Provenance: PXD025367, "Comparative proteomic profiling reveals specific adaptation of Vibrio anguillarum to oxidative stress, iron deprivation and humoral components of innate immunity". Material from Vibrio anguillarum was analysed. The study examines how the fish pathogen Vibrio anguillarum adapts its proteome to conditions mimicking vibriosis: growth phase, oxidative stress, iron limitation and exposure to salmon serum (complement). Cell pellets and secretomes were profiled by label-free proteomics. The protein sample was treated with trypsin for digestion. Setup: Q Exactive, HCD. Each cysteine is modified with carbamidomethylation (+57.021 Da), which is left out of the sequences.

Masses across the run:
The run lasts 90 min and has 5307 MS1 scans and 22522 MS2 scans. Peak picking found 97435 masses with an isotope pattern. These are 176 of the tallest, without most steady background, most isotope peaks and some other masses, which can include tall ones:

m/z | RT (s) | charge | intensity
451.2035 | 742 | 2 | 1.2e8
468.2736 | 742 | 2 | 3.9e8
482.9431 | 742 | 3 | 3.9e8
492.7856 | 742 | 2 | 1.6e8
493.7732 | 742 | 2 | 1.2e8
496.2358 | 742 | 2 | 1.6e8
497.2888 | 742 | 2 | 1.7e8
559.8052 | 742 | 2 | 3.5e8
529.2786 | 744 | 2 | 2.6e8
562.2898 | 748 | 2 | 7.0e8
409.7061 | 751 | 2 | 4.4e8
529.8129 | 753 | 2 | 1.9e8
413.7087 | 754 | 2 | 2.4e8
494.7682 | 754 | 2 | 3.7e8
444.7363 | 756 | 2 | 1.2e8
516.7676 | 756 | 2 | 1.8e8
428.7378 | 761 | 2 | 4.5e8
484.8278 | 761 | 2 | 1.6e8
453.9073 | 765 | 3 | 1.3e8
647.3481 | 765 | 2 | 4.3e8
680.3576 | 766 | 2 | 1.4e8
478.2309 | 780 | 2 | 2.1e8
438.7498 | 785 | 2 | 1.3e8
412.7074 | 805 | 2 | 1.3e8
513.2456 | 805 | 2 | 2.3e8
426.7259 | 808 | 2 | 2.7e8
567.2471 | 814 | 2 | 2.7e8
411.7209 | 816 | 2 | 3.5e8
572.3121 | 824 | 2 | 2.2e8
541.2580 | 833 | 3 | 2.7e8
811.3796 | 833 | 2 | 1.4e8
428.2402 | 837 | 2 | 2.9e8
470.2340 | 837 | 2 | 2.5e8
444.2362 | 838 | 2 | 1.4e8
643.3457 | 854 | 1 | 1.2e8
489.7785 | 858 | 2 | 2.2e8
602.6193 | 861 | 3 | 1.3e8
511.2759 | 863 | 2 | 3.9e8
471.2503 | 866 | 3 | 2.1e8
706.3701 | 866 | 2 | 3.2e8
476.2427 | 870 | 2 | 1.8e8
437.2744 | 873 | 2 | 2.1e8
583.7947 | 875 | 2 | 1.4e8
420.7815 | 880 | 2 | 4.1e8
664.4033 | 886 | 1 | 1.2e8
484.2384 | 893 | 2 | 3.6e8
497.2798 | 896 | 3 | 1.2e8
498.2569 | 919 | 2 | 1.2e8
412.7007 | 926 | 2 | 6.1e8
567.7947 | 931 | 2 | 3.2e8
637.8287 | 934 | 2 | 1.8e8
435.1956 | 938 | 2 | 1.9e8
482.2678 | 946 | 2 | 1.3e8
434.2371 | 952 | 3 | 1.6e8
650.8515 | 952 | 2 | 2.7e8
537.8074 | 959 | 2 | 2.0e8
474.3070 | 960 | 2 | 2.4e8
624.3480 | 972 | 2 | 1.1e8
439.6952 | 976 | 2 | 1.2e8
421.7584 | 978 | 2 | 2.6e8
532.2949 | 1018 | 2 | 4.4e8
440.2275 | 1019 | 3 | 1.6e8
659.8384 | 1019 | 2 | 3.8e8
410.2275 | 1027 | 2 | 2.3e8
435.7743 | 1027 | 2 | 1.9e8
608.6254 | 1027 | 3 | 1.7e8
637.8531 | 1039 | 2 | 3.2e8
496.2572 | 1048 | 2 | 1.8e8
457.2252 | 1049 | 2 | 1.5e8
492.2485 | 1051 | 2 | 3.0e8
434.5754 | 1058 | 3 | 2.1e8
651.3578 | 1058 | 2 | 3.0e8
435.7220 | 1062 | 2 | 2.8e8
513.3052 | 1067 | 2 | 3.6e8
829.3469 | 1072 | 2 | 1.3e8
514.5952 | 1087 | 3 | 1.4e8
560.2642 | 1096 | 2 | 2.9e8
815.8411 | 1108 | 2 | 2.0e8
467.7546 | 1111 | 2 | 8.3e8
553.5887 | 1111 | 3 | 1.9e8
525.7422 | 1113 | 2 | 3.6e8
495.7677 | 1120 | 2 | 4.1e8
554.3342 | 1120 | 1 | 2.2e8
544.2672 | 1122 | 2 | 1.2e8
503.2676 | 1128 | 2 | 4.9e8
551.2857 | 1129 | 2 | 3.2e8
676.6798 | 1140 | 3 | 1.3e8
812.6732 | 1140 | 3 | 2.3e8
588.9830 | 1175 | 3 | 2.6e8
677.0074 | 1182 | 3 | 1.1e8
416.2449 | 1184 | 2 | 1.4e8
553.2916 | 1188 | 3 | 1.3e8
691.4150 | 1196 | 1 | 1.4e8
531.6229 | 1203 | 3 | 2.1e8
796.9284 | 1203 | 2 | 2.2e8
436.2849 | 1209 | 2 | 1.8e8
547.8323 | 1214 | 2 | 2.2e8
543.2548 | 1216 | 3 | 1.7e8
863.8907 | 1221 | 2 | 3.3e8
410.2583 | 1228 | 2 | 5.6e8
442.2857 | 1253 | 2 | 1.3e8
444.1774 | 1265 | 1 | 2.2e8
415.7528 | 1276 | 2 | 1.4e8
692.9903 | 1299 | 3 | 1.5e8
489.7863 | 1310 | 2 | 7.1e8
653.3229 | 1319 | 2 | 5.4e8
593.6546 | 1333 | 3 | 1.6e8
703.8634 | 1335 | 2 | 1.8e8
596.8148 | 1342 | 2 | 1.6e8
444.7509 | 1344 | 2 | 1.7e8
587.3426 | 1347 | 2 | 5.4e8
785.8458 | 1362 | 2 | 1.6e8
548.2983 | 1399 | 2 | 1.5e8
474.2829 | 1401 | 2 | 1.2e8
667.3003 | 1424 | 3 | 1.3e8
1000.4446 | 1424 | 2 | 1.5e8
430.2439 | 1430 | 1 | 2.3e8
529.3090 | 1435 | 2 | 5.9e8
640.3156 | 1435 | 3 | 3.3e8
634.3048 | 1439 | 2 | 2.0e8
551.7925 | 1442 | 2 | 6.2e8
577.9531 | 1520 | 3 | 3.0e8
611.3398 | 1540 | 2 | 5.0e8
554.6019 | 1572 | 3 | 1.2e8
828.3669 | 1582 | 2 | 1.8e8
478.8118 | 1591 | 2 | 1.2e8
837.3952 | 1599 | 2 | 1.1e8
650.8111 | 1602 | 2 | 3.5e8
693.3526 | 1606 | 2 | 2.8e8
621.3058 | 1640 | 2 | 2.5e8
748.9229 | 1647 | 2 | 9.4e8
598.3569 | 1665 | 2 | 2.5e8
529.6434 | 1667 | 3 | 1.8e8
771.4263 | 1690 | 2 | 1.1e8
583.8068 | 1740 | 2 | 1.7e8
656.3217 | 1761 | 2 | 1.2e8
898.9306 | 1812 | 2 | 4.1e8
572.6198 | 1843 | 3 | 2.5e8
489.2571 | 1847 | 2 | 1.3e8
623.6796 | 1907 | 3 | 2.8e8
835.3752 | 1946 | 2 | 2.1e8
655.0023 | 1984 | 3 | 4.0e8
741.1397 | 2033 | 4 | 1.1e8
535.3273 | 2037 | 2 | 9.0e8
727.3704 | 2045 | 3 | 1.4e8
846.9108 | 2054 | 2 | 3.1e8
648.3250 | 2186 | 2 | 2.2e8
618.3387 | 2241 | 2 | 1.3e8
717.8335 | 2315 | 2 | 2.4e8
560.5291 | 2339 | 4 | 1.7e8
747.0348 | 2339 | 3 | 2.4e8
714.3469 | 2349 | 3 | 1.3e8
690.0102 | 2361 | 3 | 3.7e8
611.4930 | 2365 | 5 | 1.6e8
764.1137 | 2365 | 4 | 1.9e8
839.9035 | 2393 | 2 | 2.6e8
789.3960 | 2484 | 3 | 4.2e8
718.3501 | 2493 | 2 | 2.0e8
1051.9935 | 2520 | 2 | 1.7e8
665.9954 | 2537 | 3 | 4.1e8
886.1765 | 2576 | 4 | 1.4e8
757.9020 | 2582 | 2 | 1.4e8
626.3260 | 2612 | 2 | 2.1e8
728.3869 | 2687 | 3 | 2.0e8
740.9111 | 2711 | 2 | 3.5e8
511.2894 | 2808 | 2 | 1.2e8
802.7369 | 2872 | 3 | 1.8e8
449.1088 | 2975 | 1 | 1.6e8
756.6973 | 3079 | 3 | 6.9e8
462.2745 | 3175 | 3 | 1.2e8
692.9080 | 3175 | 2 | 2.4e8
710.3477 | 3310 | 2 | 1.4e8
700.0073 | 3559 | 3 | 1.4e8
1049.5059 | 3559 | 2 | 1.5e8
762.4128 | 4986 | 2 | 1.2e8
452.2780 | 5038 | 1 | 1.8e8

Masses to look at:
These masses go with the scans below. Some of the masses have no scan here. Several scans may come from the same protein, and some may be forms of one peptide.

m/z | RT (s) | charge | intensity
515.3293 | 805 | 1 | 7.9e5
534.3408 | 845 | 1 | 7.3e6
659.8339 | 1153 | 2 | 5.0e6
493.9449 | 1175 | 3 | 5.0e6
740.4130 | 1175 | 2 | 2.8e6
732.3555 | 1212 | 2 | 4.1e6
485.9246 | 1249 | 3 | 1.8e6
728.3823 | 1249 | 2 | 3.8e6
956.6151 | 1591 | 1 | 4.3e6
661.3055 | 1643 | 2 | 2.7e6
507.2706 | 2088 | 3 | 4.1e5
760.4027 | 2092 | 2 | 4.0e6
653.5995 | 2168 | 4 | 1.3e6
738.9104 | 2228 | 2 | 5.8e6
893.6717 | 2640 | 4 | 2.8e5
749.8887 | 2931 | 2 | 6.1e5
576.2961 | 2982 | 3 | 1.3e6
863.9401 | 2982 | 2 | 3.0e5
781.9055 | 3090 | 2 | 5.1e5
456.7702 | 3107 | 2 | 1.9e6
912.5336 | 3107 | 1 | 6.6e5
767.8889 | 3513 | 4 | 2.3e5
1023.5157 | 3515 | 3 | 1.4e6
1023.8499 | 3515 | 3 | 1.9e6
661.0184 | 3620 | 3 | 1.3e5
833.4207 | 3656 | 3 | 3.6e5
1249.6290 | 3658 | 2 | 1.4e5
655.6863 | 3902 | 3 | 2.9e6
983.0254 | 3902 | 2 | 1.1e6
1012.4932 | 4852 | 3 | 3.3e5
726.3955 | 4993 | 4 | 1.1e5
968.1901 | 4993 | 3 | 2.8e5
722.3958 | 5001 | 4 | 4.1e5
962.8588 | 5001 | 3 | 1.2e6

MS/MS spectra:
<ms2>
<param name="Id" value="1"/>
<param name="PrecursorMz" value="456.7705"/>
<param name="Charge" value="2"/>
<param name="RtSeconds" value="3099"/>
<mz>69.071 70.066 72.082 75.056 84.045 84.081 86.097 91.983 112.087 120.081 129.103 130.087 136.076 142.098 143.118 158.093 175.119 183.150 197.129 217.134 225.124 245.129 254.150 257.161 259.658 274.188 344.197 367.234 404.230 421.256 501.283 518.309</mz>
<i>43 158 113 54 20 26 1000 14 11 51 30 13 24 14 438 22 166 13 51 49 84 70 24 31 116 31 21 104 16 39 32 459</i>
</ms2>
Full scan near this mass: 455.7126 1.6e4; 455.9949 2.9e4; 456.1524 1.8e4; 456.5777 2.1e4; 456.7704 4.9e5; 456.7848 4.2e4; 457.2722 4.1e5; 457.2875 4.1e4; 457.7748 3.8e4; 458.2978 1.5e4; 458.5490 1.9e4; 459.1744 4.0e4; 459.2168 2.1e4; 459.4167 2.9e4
Top candidate: (pyro)-QLGIPFVR
Posterior probability: 99%
Source protein: Phosphoglucosamine mutase (glmM, A0ABR9Z6Y6)
Peak annotations: immonium P 70.07; immonium V 72.08; a_1 84.05; immonium L/I 86.10; immonium R-NH3 112.09; immonium F 120.08; y_1-NH3 158.09; y_1 175.12; a_2 197.13; internal-PF-CO 217.13; b_2 225.12; internal-PF 245.13; a_3 254.15; y_2-NH3 257.16; y_4++ 259.66; y_2 274.19; internal-PFV 344.20; y_3-NH3 404.23; y_3 421.26; y_4-NH3 501.28; y_4 518.31

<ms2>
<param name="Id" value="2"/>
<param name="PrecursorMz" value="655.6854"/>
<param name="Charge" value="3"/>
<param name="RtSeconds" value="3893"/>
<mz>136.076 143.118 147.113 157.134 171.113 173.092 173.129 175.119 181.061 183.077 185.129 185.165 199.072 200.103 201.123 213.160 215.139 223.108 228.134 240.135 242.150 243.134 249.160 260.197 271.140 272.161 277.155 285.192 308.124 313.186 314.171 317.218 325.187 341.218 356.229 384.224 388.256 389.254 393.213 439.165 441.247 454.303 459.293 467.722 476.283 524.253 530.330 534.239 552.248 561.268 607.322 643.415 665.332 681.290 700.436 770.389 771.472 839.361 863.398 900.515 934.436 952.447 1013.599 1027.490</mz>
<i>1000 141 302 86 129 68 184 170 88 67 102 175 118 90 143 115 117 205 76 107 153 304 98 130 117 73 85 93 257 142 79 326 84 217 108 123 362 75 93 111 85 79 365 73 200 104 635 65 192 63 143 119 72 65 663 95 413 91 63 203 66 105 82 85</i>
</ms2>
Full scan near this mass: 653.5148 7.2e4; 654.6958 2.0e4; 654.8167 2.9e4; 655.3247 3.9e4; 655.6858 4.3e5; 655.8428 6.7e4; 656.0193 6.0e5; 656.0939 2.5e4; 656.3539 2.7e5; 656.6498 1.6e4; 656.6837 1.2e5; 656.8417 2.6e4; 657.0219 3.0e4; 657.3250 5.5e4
Top candidate: ISGYMLESALEAGLAAAGLK
Posterior probability: 99%
Source protein: Phosphoglucosamine mutase (glmM, A0ABR9Z6Y6)
Peak annotations: immonium Y 136.08; internal-GL-CO 143.12; y_1 147.11; internal-AL-CO 157.13; internal-GL 171.11; a_2 173.13; internal-AL 185.13; internal-AAG 200.10; b_2 201.12; internal-LE-CO 215.14; b_3-H2O 240.14; internal-AGL 242.15; internal-LE 243.13; y_2 260.20; internal-AAAG 271.14; internal-SAL 272.16; internal-SGY 308.12; internal-AGLA 313.19; internal-ALE 314.17; y_3 317.22; y_4 388.26; internal-SGYM 439.17; y_5 459.29; a_5 524.25; y_6 530.33; b_5-H2O 534.24; b_5 552.25; y_7 643.42; b_6 665.33; y_8 700.44; y_9 771.47; b_8-H2O 863.40; y_10 900.52; b_9-H2O 934.44; b_9 952.45; y_11 1013.60

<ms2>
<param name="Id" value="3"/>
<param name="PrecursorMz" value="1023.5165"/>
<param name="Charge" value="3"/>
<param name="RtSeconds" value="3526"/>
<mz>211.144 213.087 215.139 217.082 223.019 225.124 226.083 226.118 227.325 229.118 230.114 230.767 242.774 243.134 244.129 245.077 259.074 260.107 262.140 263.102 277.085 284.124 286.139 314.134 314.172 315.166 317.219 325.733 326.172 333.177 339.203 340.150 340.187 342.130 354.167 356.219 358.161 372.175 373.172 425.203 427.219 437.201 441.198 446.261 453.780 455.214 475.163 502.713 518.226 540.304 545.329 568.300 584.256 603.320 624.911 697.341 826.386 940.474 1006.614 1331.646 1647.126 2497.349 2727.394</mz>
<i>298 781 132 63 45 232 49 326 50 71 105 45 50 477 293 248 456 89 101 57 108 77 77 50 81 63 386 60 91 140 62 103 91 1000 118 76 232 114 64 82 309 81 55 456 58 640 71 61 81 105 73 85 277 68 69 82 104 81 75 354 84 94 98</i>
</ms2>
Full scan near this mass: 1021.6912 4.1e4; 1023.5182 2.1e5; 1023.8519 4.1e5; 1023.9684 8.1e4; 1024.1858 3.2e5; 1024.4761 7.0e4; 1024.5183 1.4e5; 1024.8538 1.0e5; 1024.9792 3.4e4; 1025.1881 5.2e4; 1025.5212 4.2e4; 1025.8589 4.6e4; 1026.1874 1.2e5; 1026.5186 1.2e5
Top candidate: LPDEIELEIEAELDKPIECVESAELGK
Posterior probability: 90%
Source protein: Phosphoglucosamine mutase (glmM, A0ABR9Z6Y6)
Peak annotations: b_2 211.14; internal-IEA 314.17; y_3 317.22; b_3 326.17; internal-DEI-H2O 340.15; internal-PIE 340.19; internal-PDE 342.13; internal-EIE-H2O 354.17; internal-IEL 356.22; internal-DEI 358.16; internal-EIE 372.18; a_4 427.22; b_4-H2O 437.20; y_4 446.26; b_4 455.21; a_5 540.30; b_5 568.30; internal-PDEIE 584.26; b_6 697.34; y_12 1331.65

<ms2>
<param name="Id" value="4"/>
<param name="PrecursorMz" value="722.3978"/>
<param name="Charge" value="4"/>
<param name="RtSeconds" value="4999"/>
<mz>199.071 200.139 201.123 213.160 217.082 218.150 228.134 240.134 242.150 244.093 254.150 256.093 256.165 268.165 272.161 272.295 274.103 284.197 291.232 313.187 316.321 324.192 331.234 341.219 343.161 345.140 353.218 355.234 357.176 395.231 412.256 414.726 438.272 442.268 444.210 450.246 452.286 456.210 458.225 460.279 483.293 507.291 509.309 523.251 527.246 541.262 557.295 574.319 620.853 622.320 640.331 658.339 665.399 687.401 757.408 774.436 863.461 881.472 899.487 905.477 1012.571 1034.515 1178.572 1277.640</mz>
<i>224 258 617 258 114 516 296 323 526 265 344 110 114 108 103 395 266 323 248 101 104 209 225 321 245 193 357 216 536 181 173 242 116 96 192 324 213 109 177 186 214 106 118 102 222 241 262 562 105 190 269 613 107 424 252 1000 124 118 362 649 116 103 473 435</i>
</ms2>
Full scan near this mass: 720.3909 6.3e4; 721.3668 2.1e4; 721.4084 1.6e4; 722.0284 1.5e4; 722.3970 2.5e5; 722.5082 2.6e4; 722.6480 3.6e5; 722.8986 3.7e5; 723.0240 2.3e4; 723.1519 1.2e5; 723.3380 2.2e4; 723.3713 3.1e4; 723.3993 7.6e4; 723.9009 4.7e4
Top candidate: VTTGDAIVAALQVLASVVGSEMSLNELAK
Posterior probability: 99%
Source protein: Phosphoglucosamine mutase (glmM, A0ABR9Z6Y6)
Peak annotations: internal-SE-H2O 199.07; y_2-H2O 200.14; b_2 201.12; internal-IV 213.16; internal-SE 217.08; y_2 218.15; internal-QV 228.13; internal-LQ 242.15; internal-NE 244.09; internal-LAS-H2O 254.15; internal-TGD-H2O 256.09; internal-AAL 256.17; internal-LAS 272.16; internal-TGD 274.10; internal-AIV 284.20; internal-ALQ 313.19; y_3 331.23; internal-LQV 341.22; internal-TGDA 345.14; internal-AIVA 355.23; internal-LNE 357.18; internal-ALQV 412.26; y_4-H2O 442.27; internal-SLNE 444.21; b_5-H2O 456.21; y_4 460.28; b_6-H2O 527.25; y_5-NH3 557.30; y_5 574.32; b_7-H2O 640.33; b_7 658.34; y_6 687.40; b_8 757.41; y_7 774.44; b_10-H2O 881.47; b_10 899.49; y_8 905.48; b_11 1012.57; y_9 1034.52; y_11 1178.57; y_12 1277.64

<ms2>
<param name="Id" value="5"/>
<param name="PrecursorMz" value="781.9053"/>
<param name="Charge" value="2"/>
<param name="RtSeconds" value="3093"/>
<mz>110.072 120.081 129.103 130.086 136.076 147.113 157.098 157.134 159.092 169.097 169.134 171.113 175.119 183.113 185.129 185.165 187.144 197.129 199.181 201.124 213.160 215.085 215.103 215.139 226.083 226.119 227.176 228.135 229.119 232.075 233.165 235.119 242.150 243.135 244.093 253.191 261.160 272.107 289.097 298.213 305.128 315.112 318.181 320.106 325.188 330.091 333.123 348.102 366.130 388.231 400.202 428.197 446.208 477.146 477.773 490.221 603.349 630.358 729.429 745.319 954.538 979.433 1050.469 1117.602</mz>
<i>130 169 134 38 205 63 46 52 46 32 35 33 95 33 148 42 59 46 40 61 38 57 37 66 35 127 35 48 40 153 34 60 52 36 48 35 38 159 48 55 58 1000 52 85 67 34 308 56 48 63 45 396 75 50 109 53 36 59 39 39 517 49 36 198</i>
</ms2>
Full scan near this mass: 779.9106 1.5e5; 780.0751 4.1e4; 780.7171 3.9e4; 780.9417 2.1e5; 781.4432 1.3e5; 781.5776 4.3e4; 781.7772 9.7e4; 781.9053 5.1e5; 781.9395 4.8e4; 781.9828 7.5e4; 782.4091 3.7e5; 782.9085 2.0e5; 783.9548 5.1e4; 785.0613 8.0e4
Top candidate: (carb)-GMTLYPQVLENVR
Posterior probability: 85%
Source protein: Phosphoglucosamine mutase (glmM, A0ABR9Z6Y6)
Peak annotations: immonium Y 136.08; y_1 175.12; internal-VL-CO 185.17; internal-TL-CO 187.14; internal-TL-H2O 197.13; internal-VL 213.16; internal-TL 215.14; internal-EN-H2O 226.08; internal-PQ 226.12; internal-QV 228.14; b_2 232.08; internal-LE 243.14; internal-EN 244.09; a_3 305.13; b_3-H2O 315.11; internal-PQV 325.19; b_3 333.12; y_3 388.23; b_4-H2O 428.20; b_4 446.21; y_8++ 477.77; y_5 630.36; y_6 729.43; y_8 954.54; y_9 1117.60

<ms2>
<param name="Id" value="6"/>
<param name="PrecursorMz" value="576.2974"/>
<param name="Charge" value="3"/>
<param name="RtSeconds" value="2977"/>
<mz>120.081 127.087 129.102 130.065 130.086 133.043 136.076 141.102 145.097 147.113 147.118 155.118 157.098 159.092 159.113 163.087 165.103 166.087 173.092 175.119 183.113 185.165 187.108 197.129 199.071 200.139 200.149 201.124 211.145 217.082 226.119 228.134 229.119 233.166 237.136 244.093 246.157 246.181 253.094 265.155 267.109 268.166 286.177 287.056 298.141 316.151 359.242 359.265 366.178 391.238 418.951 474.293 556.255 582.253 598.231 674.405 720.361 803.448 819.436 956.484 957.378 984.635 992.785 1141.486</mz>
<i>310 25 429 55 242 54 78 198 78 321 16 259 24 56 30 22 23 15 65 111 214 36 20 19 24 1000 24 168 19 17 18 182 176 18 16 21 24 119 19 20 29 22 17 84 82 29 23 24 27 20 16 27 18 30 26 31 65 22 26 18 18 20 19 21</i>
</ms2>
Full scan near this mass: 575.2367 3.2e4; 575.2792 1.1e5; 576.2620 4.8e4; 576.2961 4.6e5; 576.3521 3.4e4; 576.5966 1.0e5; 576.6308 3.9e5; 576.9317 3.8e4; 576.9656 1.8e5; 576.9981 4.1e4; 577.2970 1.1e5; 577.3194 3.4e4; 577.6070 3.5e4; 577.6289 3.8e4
Top candidate: NIVESVEHVMDDIVK
Posterior probability: 99%
Source protein: Reactive intermediate/imine deaminase (EAY46_09085, A0ABR9Z550)
Peak annotations: y_1-H2O 129.10; y_1-NH3 130.09; y_1 147.11; a_2 200.14; b_2 228.13; y_2 246.18; internal-VES-H2O 298.14; internal-VES 316.15; y_3 359.27; internal-VEH 366.18; y_4 474.29; y_6 720.36; y_7 819.44; y_8 956.48

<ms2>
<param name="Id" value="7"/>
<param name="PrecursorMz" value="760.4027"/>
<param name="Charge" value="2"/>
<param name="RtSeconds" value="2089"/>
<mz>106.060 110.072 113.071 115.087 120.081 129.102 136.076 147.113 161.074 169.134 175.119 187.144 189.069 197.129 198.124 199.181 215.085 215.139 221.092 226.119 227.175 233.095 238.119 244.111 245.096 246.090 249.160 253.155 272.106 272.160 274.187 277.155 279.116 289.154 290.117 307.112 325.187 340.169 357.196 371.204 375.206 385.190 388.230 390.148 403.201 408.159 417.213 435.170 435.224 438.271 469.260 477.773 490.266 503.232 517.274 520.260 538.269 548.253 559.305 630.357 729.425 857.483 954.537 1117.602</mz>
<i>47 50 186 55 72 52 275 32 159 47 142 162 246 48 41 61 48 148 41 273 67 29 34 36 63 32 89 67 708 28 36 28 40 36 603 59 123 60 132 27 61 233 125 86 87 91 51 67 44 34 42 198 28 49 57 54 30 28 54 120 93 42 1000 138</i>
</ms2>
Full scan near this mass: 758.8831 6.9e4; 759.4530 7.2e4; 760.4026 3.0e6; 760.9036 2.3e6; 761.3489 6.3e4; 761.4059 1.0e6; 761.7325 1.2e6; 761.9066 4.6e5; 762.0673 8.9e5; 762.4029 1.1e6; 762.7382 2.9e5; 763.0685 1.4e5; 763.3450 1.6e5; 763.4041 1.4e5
Against scan 5, this peptide measures about 43.01 Da lighter. Shared peaks include scan 5's y_1, y_3, y_5, y_6, y_8, y_8++ and y_9. Moved by the same mass: scan 5's b_2 to 189.07, b_3 to 290.12, b_4 to 403.20.
Top candidate: GMTLYPQVLENVR
Posterior probability: 99%
Source protein: Phosphoglucosamine mutase (glmM, A0ABR9Z6Y6)
Peak annotations: immonium Y 136.08; a_2 161.07; y_1 175.12; internal-TL-CO 187.14; b_2 189.07; internal-TL-H2O 197.13; internal-PQ-CO 198.12; internal-MT-H2O 215.09; internal-TL 215.14; internal-PQ 226.12; internal-MT 233.10; internal-LY-CO 249.16; b_3-H2O 272.11; y_2 274.19; internal-LY 277.16; b_3 290.12; internal-PQV 325.19; y_3-NH3 371.20; a_4 375.21; b_4-H2O 385.19; y_3 388.23; b_4 403.20; internal-PQVL 438.27; y_8-NH3++ 469.26; y_8++ 477.77; y_4 517.27; b_5-H2O 548.25; y_9++ 559.31; y_5 630.36; y_6 729.43; y_7 857.48; y_8 954.54; y_9 1117.60

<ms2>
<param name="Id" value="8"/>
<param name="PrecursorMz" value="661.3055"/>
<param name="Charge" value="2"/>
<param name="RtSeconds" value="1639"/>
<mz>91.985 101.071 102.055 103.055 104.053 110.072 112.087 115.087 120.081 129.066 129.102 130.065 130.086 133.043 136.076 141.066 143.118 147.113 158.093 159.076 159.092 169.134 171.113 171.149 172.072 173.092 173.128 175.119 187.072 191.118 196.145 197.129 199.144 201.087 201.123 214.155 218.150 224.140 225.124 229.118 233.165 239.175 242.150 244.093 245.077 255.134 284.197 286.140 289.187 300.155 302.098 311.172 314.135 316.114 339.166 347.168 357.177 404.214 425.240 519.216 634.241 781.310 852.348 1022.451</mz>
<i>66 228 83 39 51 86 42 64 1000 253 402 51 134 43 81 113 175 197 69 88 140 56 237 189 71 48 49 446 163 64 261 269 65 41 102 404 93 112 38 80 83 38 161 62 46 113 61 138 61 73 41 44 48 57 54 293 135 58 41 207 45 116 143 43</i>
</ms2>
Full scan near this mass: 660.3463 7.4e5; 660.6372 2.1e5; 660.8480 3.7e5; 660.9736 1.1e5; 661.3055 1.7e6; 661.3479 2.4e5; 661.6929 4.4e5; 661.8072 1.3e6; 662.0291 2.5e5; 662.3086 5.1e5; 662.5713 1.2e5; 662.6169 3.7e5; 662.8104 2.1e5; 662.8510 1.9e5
Top candidate: ADLGLAFDGDGDR
Posterior probability: 99%
Source protein: Phosphoglucosamine mutase (glmM, A0ABR9Z6Y6)
Peak annotations: immonium R-NH3 112.09; immonium F 120.08; y_1-NH3 158.09; a_2 159.08; y_1 175.12; b_2 187.07; internal-GLA 242.15; internal-LGL 284.20; internal-DLG 286.14; b_3 300.16; b_4-H2O 339.17; y_3 347.17; b_4 357.18; y_5 519.22; y_6 634.24; y_7 781.31; y_8 852.35; y_10 1022.45

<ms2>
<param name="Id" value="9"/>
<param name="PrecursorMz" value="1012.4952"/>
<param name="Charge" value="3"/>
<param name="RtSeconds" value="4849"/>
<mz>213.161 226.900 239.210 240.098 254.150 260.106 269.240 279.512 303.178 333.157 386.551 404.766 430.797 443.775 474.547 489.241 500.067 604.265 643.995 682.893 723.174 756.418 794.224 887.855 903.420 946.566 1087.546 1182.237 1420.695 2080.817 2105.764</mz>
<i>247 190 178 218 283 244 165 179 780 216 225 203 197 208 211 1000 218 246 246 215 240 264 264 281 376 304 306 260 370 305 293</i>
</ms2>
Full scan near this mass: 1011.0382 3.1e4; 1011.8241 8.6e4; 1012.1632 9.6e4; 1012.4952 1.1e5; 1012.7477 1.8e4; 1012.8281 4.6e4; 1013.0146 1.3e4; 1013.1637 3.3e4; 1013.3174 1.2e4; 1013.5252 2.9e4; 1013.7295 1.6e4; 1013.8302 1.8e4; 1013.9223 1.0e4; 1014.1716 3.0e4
Top candidate: VCEDQDIAEAALSLVGQFALAEVDGEQR at M+2
Posterior probability: 60%
Source protein: Uncharacterized protein (EAY07_06410, A0AAW4ALL4), if the peptide is right
Peak annotations: b_2 260.11; y_2 303.18; internal-GQF 333.16; y_4 489.24; y_5 604.27; y_8 903.42; y_10 1087.55

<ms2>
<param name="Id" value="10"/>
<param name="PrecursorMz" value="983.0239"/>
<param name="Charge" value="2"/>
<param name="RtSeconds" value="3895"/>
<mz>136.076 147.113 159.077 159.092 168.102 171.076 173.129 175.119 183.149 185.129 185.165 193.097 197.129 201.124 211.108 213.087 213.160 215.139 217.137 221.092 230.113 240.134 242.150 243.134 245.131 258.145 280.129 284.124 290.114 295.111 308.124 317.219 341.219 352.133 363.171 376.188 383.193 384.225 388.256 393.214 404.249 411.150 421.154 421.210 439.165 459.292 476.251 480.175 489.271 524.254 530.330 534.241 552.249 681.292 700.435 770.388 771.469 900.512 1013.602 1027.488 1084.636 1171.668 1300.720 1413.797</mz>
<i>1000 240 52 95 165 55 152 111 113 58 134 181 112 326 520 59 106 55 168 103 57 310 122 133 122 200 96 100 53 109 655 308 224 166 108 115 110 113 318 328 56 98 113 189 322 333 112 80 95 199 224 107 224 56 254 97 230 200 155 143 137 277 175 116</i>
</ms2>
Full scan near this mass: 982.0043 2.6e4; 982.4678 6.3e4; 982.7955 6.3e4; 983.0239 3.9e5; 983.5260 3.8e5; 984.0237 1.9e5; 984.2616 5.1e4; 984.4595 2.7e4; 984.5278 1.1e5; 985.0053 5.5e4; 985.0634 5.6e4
The same neutral mass as scan 2, at another charge and at about the same time. Shared peaks include scan 2's y_3, y_4, y_5, y_6, y_8, y_9, y_10 and y_11.
Top candidate: ISGYMLESALEAGLAAAGLK
Posterior probability: 99%
Source protein: Phosphoglucosamine mutase (glmM, A0ABR9Z6Y6)
Peak annotations: immonium Y 136.08; y_1 147.11; internal-SA 159.08; a_2 173.13; internal-AL 185.13; internal-GY-CO 193.10; b_2 201.12; internal-LE-CO 215.14; internal-ML-CO 217.14; internal-GY 221.09; b_3-H2O 240.13; internal-AGL 242.15; internal-LE 243.13; internal-ML 245.13; b_3 258.15; internal-SGY-H2O 290.11; internal-YM 295.11; internal-SGY 308.12; y_3 317.22; internal-GYM 352.13; y_4 388.26; a_4 393.21; b_4 421.21; internal-SGYM 439.17; y_5 459.29; a_5 524.25; y_6 530.33; b_5-H2O 534.24; b_5 552.25; y_8 700.44; y_9 771.47; y_10 900.51; y_11 1013.60; y_12 1084.64; y_13 1171.67; y_14 1300.72; y_15 1413.80

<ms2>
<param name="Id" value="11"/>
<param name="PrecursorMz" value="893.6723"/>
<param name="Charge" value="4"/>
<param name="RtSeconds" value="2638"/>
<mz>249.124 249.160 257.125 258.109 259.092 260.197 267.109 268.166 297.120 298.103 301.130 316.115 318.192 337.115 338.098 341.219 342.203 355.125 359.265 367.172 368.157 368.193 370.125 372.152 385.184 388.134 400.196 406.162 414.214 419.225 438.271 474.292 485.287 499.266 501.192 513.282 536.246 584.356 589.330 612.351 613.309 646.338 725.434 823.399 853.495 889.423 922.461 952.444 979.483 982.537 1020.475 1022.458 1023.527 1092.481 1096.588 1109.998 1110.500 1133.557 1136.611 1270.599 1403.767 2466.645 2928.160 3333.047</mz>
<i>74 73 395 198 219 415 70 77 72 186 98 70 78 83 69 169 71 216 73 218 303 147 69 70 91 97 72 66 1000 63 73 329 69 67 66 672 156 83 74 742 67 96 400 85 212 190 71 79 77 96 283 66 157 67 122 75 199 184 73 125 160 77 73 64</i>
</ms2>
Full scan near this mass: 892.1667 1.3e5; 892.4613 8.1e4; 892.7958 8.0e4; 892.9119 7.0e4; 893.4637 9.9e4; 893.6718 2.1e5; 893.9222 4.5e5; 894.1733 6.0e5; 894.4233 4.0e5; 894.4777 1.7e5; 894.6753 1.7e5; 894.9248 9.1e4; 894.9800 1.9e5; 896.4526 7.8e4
Top candidate: IYHVVLQENEQGEEEEFVEHIMNEGDDVIK
Posterior probability: 99%
Source protein: Uncharacterized protein (EAY07_06410, A0AAW4ALL4)
Peak annotations: a_2 249.16; internal-QE 258.11; internal-EE 259.09; y_2 260.20; internal-EH 267.11; internal-GEE-H2O 298.10; internal-YH 301.13; internal-GEE 316.12; internal-VLQ 341.22; y_3 359.27; internal-EEE-H2O 370.13; internal-QEN 372.15; internal-EEE 388.13; internal-YHV 400.20; internal-EEF 406.16; b_3 414.21; y_4 474.29; a_4 485.29; internal-YHVV 499.27; internal-QENE 501.19; b_4 513.28; a_5 584.36; b_5 612.35; b_10++ 613.31; y_6 646.34; b_6 725.43; y_14++ 823.40; b_7 853.50; y_8 889.42; y_16++ 952.44; b_8 982.54; y_9 1020.48; b_9 1096.59; y_19++ 1110.00; y_10 1133.56; y_11 1270.60

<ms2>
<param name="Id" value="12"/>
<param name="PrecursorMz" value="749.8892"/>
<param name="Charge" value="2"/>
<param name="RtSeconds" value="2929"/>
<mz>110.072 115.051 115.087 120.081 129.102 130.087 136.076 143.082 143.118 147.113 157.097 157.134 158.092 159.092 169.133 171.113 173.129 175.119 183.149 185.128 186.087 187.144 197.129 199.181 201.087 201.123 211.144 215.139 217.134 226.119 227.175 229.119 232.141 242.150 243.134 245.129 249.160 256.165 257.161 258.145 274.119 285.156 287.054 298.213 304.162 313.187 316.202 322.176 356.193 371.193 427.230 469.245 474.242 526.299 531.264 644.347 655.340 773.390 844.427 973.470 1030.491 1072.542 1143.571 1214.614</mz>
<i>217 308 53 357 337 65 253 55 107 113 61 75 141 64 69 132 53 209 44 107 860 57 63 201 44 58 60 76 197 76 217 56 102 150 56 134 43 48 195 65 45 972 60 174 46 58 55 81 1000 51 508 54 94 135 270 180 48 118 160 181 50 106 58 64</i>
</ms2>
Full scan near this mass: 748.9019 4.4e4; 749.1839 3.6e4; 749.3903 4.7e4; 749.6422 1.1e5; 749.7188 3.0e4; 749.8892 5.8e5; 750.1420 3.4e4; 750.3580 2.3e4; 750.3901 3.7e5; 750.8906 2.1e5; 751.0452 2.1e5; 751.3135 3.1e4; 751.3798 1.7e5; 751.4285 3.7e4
Top candidate: (carb)-AAVAAVEAELGNQGR
Posterior probability: 90%
Source protein: Phosphoglucosamine mutase (glmM, A0ABR9Z6Y6)
Peak annotations: b_1 115.05; internal-AA-CO 115.09; internal-AA 143.08; internal-AV-CO 143.12; a_2 158.09; internal-AV 171.11; y_1 175.12; b_2 186.09; internal-EA 201.09; internal-VE-CO 201.12; internal-EL-CO 215.14; internal-VE 229.12; y_2 232.14; internal-AVA 242.15; internal-EL 243.13; a_3 257.16; b_3 285.16; internal-AVAA 313.19; b_4 356.19; internal-AAVE 371.19; b_5 427.23; y_4 474.24; b_6 526.30; y_5 531.26; y_6 644.35; b_7 655.34; y_7 773.39; y_8 844.43; y_9 973.47; y_10 1072.54; y_11 1143.57; y_12 1214.61

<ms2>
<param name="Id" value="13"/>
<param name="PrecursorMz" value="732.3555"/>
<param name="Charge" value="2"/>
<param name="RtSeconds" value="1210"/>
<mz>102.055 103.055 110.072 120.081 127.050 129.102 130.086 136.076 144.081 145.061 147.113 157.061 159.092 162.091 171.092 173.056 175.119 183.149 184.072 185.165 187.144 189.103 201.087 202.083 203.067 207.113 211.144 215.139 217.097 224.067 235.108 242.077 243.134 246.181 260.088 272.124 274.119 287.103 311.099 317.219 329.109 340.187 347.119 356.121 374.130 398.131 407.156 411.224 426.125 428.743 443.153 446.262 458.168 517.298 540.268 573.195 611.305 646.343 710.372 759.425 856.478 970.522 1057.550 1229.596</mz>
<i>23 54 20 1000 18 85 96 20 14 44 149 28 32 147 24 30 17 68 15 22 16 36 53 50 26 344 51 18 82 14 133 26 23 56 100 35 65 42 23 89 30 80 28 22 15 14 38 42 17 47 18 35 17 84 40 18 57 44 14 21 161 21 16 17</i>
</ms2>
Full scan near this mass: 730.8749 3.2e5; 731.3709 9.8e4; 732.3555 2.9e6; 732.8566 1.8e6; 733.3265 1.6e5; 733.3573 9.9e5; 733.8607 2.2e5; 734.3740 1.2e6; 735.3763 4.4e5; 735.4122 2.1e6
Top candidate: FSGDSNPLEAEAVK
Posterior probability: 99%
Source protein: Phosphoglucosamine mutase (glmM, A0ABR9Z6Y6)
Peak annotations: immonium E 102.06; immonium F 120.08; internal-SG-H2O 127.05; y_1-H2O 129.10; y_1-NH3 130.09; internal-SG 145.06; y_1 147.11; internal-GD 173.06; internal-PL-CO 183.15; internal-SN-H2O 184.07; internal-EA 201.09; internal-SN 202.08; internal-DS 203.07; a_2 207.11; internal-PL 211.14; internal-LE-CO 215.14; b_2-H2O 217.10; b_2 235.11; internal-SGD-H2O 242.08; internal-LE 243.13; y_2 246.18; internal-SGD 260.09; internal-AEA 272.12; b_3-H2O 274.12; y_3 317.22; internal-PLE 340.19; internal-SGDS 347.12; internal-GDSN 374.13; b_4 407.16; internal-PLEA 411.22; y_8++ 428.74; y_4 446.26; y_5 517.30; internal-PLEAE 540.27; internal-PLEAEA 611.31; y_6 646.34; y_7 759.43; y_8 856.48; y_9 970.52; y_10 1057.55; y_12 1229.60

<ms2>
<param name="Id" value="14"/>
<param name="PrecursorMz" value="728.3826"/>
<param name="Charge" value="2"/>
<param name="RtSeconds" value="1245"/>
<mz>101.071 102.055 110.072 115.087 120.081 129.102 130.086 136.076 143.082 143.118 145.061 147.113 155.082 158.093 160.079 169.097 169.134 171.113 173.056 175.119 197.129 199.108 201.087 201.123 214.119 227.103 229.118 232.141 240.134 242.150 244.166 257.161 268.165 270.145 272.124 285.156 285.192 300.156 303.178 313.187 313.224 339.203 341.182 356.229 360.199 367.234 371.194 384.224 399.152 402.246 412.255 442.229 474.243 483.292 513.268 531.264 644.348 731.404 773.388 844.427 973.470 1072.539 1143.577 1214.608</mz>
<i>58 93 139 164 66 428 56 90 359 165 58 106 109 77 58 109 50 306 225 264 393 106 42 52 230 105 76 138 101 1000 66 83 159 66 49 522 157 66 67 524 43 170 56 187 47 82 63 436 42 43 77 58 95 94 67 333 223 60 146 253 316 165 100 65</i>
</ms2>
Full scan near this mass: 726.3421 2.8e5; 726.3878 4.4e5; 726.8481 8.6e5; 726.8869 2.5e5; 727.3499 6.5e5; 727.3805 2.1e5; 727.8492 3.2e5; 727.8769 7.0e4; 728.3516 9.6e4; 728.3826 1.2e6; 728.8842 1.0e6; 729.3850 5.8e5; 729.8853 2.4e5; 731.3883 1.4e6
Against scan 12, the neutral mass is about 43.01 Da lighter. The peaks in common include scan 12's y_5, y_6, y_7, y_8, y_9, y_10, y_11 and y_12. Moved by the same mass: scan 12's b_3 to 242.15, b_4 to 313.19, b_5 to 384.22, b_6 to 483.29.
Top candidate: AAVAAVEAELGNQGR
Posterior probability: 99%
Source protein: Phosphoglucosamine mutase (glmM, A0ABR9Z6Y6)
Peak annotations: immonium Q 101.07; immonium E 102.06; a_2 115.09; b_2 143.08; internal-AV-CO 143.12; y_1-NH3 158.09; internal-AV 171.11; y_1 175.12; internal-EA 201.09; internal-VE-CO 201.12; internal-VE 229.12; y_2 232.14; b_3 242.15; internal-LGN 285.16; a_4 285.19; internal-AVE 300.16; b_4 313.19; a_5 356.23; y_3 360.20; internal-AAVE 371.19; b_5 384.22; y_4 474.24; b_6 483.29; y_5 531.26; y_6 644.35; y_7 773.39; y_8 844.43; y_9 973.47; y_10 1072.54; y_11 1143.58; y_12 1214.61

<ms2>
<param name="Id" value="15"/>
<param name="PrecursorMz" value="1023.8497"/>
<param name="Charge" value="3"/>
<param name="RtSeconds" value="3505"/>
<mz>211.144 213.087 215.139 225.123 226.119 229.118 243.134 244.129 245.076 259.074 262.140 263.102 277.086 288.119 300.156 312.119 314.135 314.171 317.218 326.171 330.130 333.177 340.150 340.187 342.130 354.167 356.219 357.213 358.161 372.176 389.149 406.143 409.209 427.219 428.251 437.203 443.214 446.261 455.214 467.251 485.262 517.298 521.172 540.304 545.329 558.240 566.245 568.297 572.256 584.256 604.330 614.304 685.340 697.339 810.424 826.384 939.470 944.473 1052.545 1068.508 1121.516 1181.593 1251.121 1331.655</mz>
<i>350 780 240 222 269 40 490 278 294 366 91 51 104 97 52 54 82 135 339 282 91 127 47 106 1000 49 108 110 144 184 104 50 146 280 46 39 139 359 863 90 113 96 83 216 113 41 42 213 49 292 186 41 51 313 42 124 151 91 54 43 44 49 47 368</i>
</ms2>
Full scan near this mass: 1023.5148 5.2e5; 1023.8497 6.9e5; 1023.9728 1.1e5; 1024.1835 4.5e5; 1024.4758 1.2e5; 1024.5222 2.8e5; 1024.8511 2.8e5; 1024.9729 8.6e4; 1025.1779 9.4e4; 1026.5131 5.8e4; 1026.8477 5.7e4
Top candidate: LPDEIELEIEAELDKPIECVESAELGK at M+1
Posterior probability: 99%
Source protein: Phosphoglucosamine mutase (glmM, A0ABR9Z6Y6)
Peak annotations: b_2 211.14; internal-ESA 288.12; internal-ELG 300.16; internal-EAE-H2O 312.12; internal-IEA 314.17; y_3 317.22; b_3 326.17; internal-EAE 330.13; internal-DEI-H2O 340.15; internal-PIE 340.19; internal-PDE 342.13; internal-EIE-H2O 354.17; internal-IEL 356.22; internal-LDK 357.21; internal-DEI 358.16; internal-EIE 372.18; internal-ECV 389.15; a_4 427.22; y_4-H2O 428.25; b_4-H2O 437.20; internal-EIEA 443.21; y_4 446.26; b_4 455.21; internal-EIEL 485.26; y_5 517.30; a_5 540.30; b_5 568.30; internal-PDEIE 584.26; y_6 604.33; b_6 697.34; b_7 810.42; b_8 939.47; y_17++ 944.47; b_9 1052.55; y_10 1121.52; b_10 1181.59; y_22++ 1251.12; y_12 1331.66

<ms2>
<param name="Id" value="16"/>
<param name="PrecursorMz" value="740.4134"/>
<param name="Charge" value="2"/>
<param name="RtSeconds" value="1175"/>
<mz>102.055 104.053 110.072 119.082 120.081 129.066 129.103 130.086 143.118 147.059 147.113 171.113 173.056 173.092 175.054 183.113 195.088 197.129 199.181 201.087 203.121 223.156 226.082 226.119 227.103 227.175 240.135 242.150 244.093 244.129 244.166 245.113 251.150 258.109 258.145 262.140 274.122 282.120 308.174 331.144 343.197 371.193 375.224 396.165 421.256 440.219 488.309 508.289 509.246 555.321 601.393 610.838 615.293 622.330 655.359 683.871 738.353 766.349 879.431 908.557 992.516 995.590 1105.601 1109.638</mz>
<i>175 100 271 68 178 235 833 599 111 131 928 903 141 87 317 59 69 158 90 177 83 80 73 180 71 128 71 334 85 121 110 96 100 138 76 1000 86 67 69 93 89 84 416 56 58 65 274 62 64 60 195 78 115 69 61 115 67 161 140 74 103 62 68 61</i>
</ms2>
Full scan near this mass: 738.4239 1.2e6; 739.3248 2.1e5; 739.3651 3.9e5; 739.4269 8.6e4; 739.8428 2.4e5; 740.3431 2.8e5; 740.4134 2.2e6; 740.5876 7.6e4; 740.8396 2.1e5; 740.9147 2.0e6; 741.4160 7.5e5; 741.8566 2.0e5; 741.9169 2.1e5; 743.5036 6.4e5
Top candidate: IGAENSGHIILLDK
Posterior probability: 99%
Source protein: Phosphoglucosamine mutase (glmM, A0ABR9Z6Y6)
Peak annotations: immonium E 102.06; immonium H 110.07; internal-GA 129.07; y_1-H2O 129.10; y_1-NH3 130.09; a_2 143.12; y_1 147.11; b_2 171.11; internal-AE-CO 173.09; internal-GH 195.09; internal-II-CO 199.18; internal-AE 201.09; internal-HI-CO 223.16; internal-EN-H2O 226.08; internal-II 227.18; b_3 242.15; internal-EN 244.09; y_2-H2O 244.13; y_2-NH3 245.11; internal-HI 251.15; internal-GAE 258.11; y_2 262.14; internal-SGH 282.12; internal-GHI 308.17; a_4 343.20; b_4 371.19; y_3 375.22; internal-NSGH 396.17; internal-GHII 421.26; b_9++ 440.22; y_4 488.31; y_10++ 555.32; y_5 601.39; y_11-H2O++ 610.84; y_12++ 655.36; y_13++ 683.87; a_8 738.35; b_8 766.35; b_9 879.43; y_8 908.56; b_10 992.52; y_9 995.59; b_11 1105.60; y_10 1109.64

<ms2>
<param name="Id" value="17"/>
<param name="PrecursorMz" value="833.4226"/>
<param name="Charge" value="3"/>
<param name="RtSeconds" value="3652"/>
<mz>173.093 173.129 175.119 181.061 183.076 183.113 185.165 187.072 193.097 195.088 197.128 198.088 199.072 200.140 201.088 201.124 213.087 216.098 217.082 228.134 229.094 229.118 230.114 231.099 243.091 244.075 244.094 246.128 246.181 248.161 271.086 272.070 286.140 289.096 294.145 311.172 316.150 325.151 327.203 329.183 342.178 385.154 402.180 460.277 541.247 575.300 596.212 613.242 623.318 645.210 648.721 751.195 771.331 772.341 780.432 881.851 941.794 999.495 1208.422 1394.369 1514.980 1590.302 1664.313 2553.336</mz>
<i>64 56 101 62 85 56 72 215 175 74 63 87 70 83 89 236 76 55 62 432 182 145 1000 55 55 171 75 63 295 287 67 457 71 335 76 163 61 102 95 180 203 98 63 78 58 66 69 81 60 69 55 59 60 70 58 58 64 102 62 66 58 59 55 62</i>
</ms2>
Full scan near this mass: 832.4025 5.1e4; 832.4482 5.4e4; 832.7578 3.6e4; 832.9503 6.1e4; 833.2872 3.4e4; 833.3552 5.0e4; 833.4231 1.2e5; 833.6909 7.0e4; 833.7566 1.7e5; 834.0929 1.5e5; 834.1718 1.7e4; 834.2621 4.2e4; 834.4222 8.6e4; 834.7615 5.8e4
Top candidate: QCLNNIQSIVESIGHVMDDVVK
Posterior probability: 90%
Source protein: Reactive intermediate/imine deaminase (EAY46_09085, A0ABR9Z550)
Peak annotations: y_3++ 173.13; y_2 246.18; b_2-H2O 271.09; b_2-NH3 272.07; b_2 289.10; internal-IQS-H2O 311.17; internal-VES 316.15; internal-IQS 329.18; internal-LNN 342.18; b_3-NH3 385.15; b_3 402.18; y_4 460.28; y_5 575.30; b_5-NH3 613.24; y_9 999.50

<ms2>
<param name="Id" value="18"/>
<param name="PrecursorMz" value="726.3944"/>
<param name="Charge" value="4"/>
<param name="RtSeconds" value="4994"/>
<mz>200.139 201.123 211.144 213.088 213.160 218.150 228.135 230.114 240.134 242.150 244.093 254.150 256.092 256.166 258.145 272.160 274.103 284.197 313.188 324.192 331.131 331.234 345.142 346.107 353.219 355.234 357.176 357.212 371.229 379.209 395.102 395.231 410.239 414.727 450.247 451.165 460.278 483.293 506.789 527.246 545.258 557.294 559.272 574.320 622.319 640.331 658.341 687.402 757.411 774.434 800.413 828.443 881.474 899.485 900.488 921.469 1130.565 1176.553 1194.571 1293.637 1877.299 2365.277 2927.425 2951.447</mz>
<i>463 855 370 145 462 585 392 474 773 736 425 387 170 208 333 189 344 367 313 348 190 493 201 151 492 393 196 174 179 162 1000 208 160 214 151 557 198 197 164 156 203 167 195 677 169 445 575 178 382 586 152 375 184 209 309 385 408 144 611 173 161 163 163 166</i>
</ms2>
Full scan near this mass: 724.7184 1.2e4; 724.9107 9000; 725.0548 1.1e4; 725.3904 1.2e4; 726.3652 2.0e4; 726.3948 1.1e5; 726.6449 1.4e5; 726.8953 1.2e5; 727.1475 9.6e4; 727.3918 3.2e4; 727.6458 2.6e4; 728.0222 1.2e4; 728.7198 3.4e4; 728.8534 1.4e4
Relative to scan 4, the neutral mass is about 15.99 Da heavier. The peaks in common include scan 4's b_8, b_10, y_2, y_3, y_4, y_5, y_6 and y_7. Moved by the same mass: that scan's y_8 to 921.47, y_11 to 1194.57, y_12 to 1293.64.
Top candidate: VTTGDAIVAALQVLASVVGSEM(ox)SLNELAK
Posterior probability: 99%
Source protein: Phosphoglucosamine mutase (glmM, A0ABR9Z6Y6)
Peak annotations: y_2-H2O 200.14; b_2 201.12; y_2 218.15; internal-ASV-H2O 240.13; internal-VAA 242.15; internal-GDA 244.09; internal-LAS-H2O 254.15; internal-TGD-H2O 256.09; internal-AAL 256.17; internal-ASV 258.15; internal-LAS 272.16; internal-TGD 274.10; internal-AIV 284.20; internal-ALQ 313.19; y_3 331.23; internal-TGDA 345.14; internal-AIVA 355.23; internal-LNE 357.18; internal-ASVV 357.21; internal-VLAS 371.23; y_7-NH3++ 379.21; y_4 460.28; b_6-H2O 527.25; b_6 545.26; y_5-NH3 557.29; y_5 574.32; b_7-H2O 640.33; b_7 658.34; y_6 687.40; b_8 757.41; y_7 774.43; b_9 828.44; b_10-H2O 881.47; b_10 899.49; y_8 921.47; y_11-CH4SO 1130.57; y_11-H2O 1176.55; y_11 1194.57; y_12 1293.64

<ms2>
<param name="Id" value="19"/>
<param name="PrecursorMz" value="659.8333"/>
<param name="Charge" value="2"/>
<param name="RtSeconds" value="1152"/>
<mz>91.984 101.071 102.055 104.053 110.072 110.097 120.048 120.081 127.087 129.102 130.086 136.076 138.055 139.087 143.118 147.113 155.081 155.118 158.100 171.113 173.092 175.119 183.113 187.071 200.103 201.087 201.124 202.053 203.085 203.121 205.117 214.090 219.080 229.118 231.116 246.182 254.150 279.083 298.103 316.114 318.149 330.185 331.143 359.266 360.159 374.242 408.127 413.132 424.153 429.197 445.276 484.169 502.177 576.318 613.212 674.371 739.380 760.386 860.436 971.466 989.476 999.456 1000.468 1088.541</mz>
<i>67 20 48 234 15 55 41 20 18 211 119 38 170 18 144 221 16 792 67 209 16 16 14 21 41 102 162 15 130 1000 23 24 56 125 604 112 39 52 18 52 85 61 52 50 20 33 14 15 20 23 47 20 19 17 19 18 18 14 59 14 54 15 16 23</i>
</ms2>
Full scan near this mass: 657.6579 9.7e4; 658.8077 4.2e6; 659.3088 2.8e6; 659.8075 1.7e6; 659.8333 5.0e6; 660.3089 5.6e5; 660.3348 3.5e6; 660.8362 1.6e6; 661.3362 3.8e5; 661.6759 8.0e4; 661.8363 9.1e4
Top candidate: VMVEGEDAELVK
Posterior probability: 99%
Source protein: Phosphoglucosamine mutase (glmM, A0ABR9Z6Y6)
Peak annotations: immonium E 102.06; immonium M 104.05; y_1-H2O 129.10; y_1-NH3 130.09; y_1 147.11; internal-AE-CO 173.09; internal-EG 187.07; internal-AE 201.09; internal-VE-CO 201.12; a_2 203.12; internal-VE 229.12; b_2 231.12; y_2 246.18; internal-EGE-H2O 298.10; internal-EGE 316.11; b_3 330.19; y_3 359.27; internal-MVE 360.16; internal-DAEL 429.20; y_6 674.37; y_8 860.44; y_9-H2O 971.47; y_9 989.48; y_10 1088.54
Probably co-isolated: VAM(ox)MEYMAQVK (2+, m/z 658.81): b_2 171.11; b_3 318.15; y_3 374.24; y_4 445.28; y_5 576.32; y_6 739.38

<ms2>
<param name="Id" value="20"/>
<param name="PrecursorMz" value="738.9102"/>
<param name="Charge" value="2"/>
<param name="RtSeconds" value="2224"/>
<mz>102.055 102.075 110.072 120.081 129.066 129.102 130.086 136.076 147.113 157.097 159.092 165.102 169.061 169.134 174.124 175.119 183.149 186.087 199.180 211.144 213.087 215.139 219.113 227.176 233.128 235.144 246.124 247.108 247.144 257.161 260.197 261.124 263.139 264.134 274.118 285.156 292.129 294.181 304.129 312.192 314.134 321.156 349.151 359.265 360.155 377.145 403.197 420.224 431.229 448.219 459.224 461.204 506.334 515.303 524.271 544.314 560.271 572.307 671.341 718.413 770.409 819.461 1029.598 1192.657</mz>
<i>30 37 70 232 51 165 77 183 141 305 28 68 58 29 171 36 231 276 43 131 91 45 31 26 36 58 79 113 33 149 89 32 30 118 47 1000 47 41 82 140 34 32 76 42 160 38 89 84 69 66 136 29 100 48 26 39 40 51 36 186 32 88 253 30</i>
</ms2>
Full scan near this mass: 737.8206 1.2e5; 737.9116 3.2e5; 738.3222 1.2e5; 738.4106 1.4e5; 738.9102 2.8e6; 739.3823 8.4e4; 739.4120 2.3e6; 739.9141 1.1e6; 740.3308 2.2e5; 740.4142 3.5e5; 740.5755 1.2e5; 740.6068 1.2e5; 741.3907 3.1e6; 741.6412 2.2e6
Top candidate: VGQYPITPDFVLK
Posterior probability: 99%
Source protein: Phosphoglucosamine mutase (glmM, A0ABR9Z6Y6)
Peak annotations: immonium F 120.08; a_2 129.10; y_1-NH3 130.09; immonium Y 136.08; y_1 147.11; b_2 157.10; internal-PI-CO 183.15; internal-GQ 186.09; internal-PI 211.14; internal-PD 213.09; internal-IT 215.14; internal-YP-CO 233.13; internal-FV 247.14; a_3 257.16; y_2 260.20; internal-YP 261.12; internal-QY-CO 264.13; b_3 285.16; internal-QY 292.13; internal-PIT-H2O 294.18; internal-PIT 312.19; internal-TPD 314.13; internal-GQY 349.15; y_3 359.27; internal-PDF 360.16; a_4 420.22; b_4 448.22; internal-PDFV 459.22; internal-TPDF 461.20; y_4 506.33; y_9++ 515.30; internal-PITPD 524.27; internal-PDFVL 572.31; internal-PITPDF 671.34; y_6 718.41; y_7 819.46; y_9 1029.60; y_10 1192.66

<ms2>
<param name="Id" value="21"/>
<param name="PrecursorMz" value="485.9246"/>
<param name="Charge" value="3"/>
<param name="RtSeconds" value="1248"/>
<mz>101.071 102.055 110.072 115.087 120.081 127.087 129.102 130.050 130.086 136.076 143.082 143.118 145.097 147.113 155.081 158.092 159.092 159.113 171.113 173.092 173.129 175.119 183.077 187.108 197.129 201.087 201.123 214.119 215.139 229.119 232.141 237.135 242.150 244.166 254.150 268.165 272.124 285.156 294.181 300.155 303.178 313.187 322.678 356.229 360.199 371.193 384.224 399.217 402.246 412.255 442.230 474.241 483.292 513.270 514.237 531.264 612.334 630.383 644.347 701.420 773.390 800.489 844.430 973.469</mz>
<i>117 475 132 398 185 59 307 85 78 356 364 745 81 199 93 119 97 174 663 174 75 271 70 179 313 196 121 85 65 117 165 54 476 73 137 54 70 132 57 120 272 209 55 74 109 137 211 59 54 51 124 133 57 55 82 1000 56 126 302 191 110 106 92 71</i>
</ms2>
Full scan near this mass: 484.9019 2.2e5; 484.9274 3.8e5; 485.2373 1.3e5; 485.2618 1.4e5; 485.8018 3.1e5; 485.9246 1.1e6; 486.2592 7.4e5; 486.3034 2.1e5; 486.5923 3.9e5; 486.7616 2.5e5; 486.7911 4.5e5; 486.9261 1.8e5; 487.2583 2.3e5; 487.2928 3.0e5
Same neutral mass as scan 14, at another charge and at about the same time. The peaks in common include scan 14's y_2, y_3, y_4, y_5, y_6, y_7, y_8 and y_9.
Top candidate: AAVAAVEAELGNQGR
Posterior probability: 99%
Source protein: Phosphoglucosamine mutase (glmM, A0ABR9Z6Y6)
Peak annotations: immonium Q 101.07; immonium E 102.06; a_2 115.09; b_2 143.08; y_1-NH3 158.09; y_1 175.12; y_2 232.14; b_3 242.15; internal-LGN 285.16; internal-AVE 300.16; b_4 313.19; y_6++ 322.68; a_5 356.23; y_3 360.20; internal-AAVE 371.19; b_5 384.22; y_4 474.24; b_6 483.29; y_5-NH3 514.24; y_5 531.26; b_7 612.33; y_6 644.35; y_7 773.39; y_8 844.43; y_9 973.47

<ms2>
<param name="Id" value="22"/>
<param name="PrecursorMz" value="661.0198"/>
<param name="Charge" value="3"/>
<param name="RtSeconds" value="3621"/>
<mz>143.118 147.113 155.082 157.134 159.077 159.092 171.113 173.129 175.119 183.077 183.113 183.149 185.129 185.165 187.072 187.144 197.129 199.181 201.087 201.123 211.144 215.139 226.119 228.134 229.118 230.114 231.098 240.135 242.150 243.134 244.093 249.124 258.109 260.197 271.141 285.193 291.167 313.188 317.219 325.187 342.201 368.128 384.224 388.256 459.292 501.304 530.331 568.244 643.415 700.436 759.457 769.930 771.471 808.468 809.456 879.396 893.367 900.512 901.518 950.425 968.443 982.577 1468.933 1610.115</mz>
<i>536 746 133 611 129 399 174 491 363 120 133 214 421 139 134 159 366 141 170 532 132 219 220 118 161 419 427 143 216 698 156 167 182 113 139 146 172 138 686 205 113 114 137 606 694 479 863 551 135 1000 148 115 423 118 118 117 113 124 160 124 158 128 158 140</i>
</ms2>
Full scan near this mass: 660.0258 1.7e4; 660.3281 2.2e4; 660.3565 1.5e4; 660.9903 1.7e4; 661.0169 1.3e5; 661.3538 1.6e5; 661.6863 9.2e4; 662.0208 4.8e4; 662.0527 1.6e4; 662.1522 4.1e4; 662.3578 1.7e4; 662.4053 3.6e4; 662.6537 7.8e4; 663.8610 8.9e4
Against scan 2, the neutral mass is about 16.00 Da heavier. The peaks in common include scan 2's y_3, y_4, y_5, y_6, y_7, y_8, y_9 and y_10. Shifted by that mass: that scan's b_5 to 568.24, b_9 to 968.44.
Top candidate: ISGYM(ox)LESALEAGLAAAGLK
Posterior probability: 99%
Source protein: Phosphoglucosamine mutase (glmM, A0ABR9Z6Y6)
Peak annotations: internal-GL-CO 143.12; y_1 147.11; internal-AL-CO 157.13; internal-SA 159.08; internal-GL 171.11; a_2 173.13; internal-EA-H2O 183.08; b_2-H2O 183.11; internal-AL 185.13; internal-EA 201.09; b_2 201.12; internal-LE-CO 215.14; b_3-H2O 240.14; internal-AGL 242.15; internal-LE 243.13; internal-EAG 258.11; y_2 260.20; internal-AAAG 271.14; internal-AGLA 313.19; y_3 317.22; internal-GYM(ox) 368.13; y_4 388.26; y_5 459.29; y_6 530.33; b_5 568.24; y_7 643.42; y_8 700.44; y_9 771.47; b_8-H2O 879.40; y_10 900.51; b_9-H2O 950.43; b_9 968.44

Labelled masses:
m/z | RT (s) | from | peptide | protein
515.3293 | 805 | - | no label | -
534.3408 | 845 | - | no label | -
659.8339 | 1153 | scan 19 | VMVEGEDAELVK | glmM
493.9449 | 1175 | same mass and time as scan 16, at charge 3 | IGAENSGHIILLDK | glmM
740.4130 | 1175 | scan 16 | IGAENSGHIILLDK | glmM
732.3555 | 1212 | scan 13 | FSGDSNPLEAEAVK | glmM
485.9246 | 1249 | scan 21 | AAVAAVEAELGNQGR | glmM
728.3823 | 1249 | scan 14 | AAVAAVEAELGNQGR | glmM
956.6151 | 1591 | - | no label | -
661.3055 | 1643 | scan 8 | ADLGLAFDGDGDR | glmM
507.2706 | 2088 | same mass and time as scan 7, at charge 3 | GMTLYPQVLENVR | glmM
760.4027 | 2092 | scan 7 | GMTLYPQVLENVR | glmM
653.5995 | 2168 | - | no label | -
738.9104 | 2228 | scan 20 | VGQYPITPDFVLK | glmM
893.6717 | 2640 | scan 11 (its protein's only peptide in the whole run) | IYHVVLQENEQGEEEEFVEHIMNEGDDVIK | Uncharacterized protein (A0AAW4ALL4) (rests on one peptide)
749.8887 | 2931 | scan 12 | (carb)-AAVAAVEAELGNQGR | glmM
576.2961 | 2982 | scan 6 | NIVESVEHVMDDIVK | Reactive intermediate/imine deaminase (A0ABR9Z550)
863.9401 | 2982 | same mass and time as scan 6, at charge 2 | NIVESVEHVMDDIVK | Reactive intermediate/imine deaminase (A0ABR9Z550)
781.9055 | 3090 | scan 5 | (carb)-GMTLYPQVLENVR | glmM
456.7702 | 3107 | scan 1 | (pyro)-QLGIPFVR | glmM
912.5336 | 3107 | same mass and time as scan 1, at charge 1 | (pyro)-QLGIPFVR | glmM
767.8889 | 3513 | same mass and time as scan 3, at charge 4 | LPDEIELEIEAELDKPIECVESAELGK | glmM
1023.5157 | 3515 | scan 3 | LPDEIELEIEAELDKPIECVESAELGK | glmM
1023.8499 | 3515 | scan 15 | LPDEIELEIEAELDKPIECVESAELGK at M+1 | glmM
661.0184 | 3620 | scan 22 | ISGYM(ox)LESALEAGLAAAGLK | glmM
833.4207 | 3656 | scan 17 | QCLNNIQSIVESIGHVMDDVVK | Reactive intermediate/imine deaminase (A0ABR9Z550)
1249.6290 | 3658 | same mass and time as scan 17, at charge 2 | QCLNNIQSIVESIGHVMDDVVK | Reactive intermediate/imine deaminase (A0ABR9Z550)
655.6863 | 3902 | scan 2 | ISGYMLESALEAGLAAAGLK | glmM
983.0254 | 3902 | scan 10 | ISGYMLESALEAGLAAAGLK | glmM
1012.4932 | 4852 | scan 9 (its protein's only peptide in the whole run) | VCEDQDIAEAALSLVGQFALAEVDGEQR at M+2 (uncertain) | Uncharacterized protein (A0AAW4ALL4), if the peptide is right (rests on one peptide)
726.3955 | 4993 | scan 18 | VTTGDAIVAALQVLASVVGSEM(ox)SLNELAK | glmM
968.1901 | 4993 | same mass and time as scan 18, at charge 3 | VTTGDAIVAALQVLASVVGSEM(ox)SLNELAK | glmM
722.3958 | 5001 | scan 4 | VTTGDAIVAALQVLASVVGSEMSLNELAK | glmM
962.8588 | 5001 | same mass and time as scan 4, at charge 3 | VTTGDAIVAALQVLASVVGSEMSLNELAK | glmM

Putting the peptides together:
- Scans 1, 2, 3, 4, 5, 7, 8, 10, 12, 13, 14, 15, 16, 18, 19, 20, 21 and 22: 11 peptides of Phosphoglucosamine mutase (glmM, A0ABR9Z6Y6). These scans cover residues 17-29, 54-73, 122-148, 235-247, 297-304, 323-407 and 421-432 of its 446 residues.
- Scans 6 and 17: 2 peptides of Reactive intermediate/imine deaminase (EAY46_09085, A0ABR9Z550). These scans cover residues 57-78 and 338-352 of its 411 residues.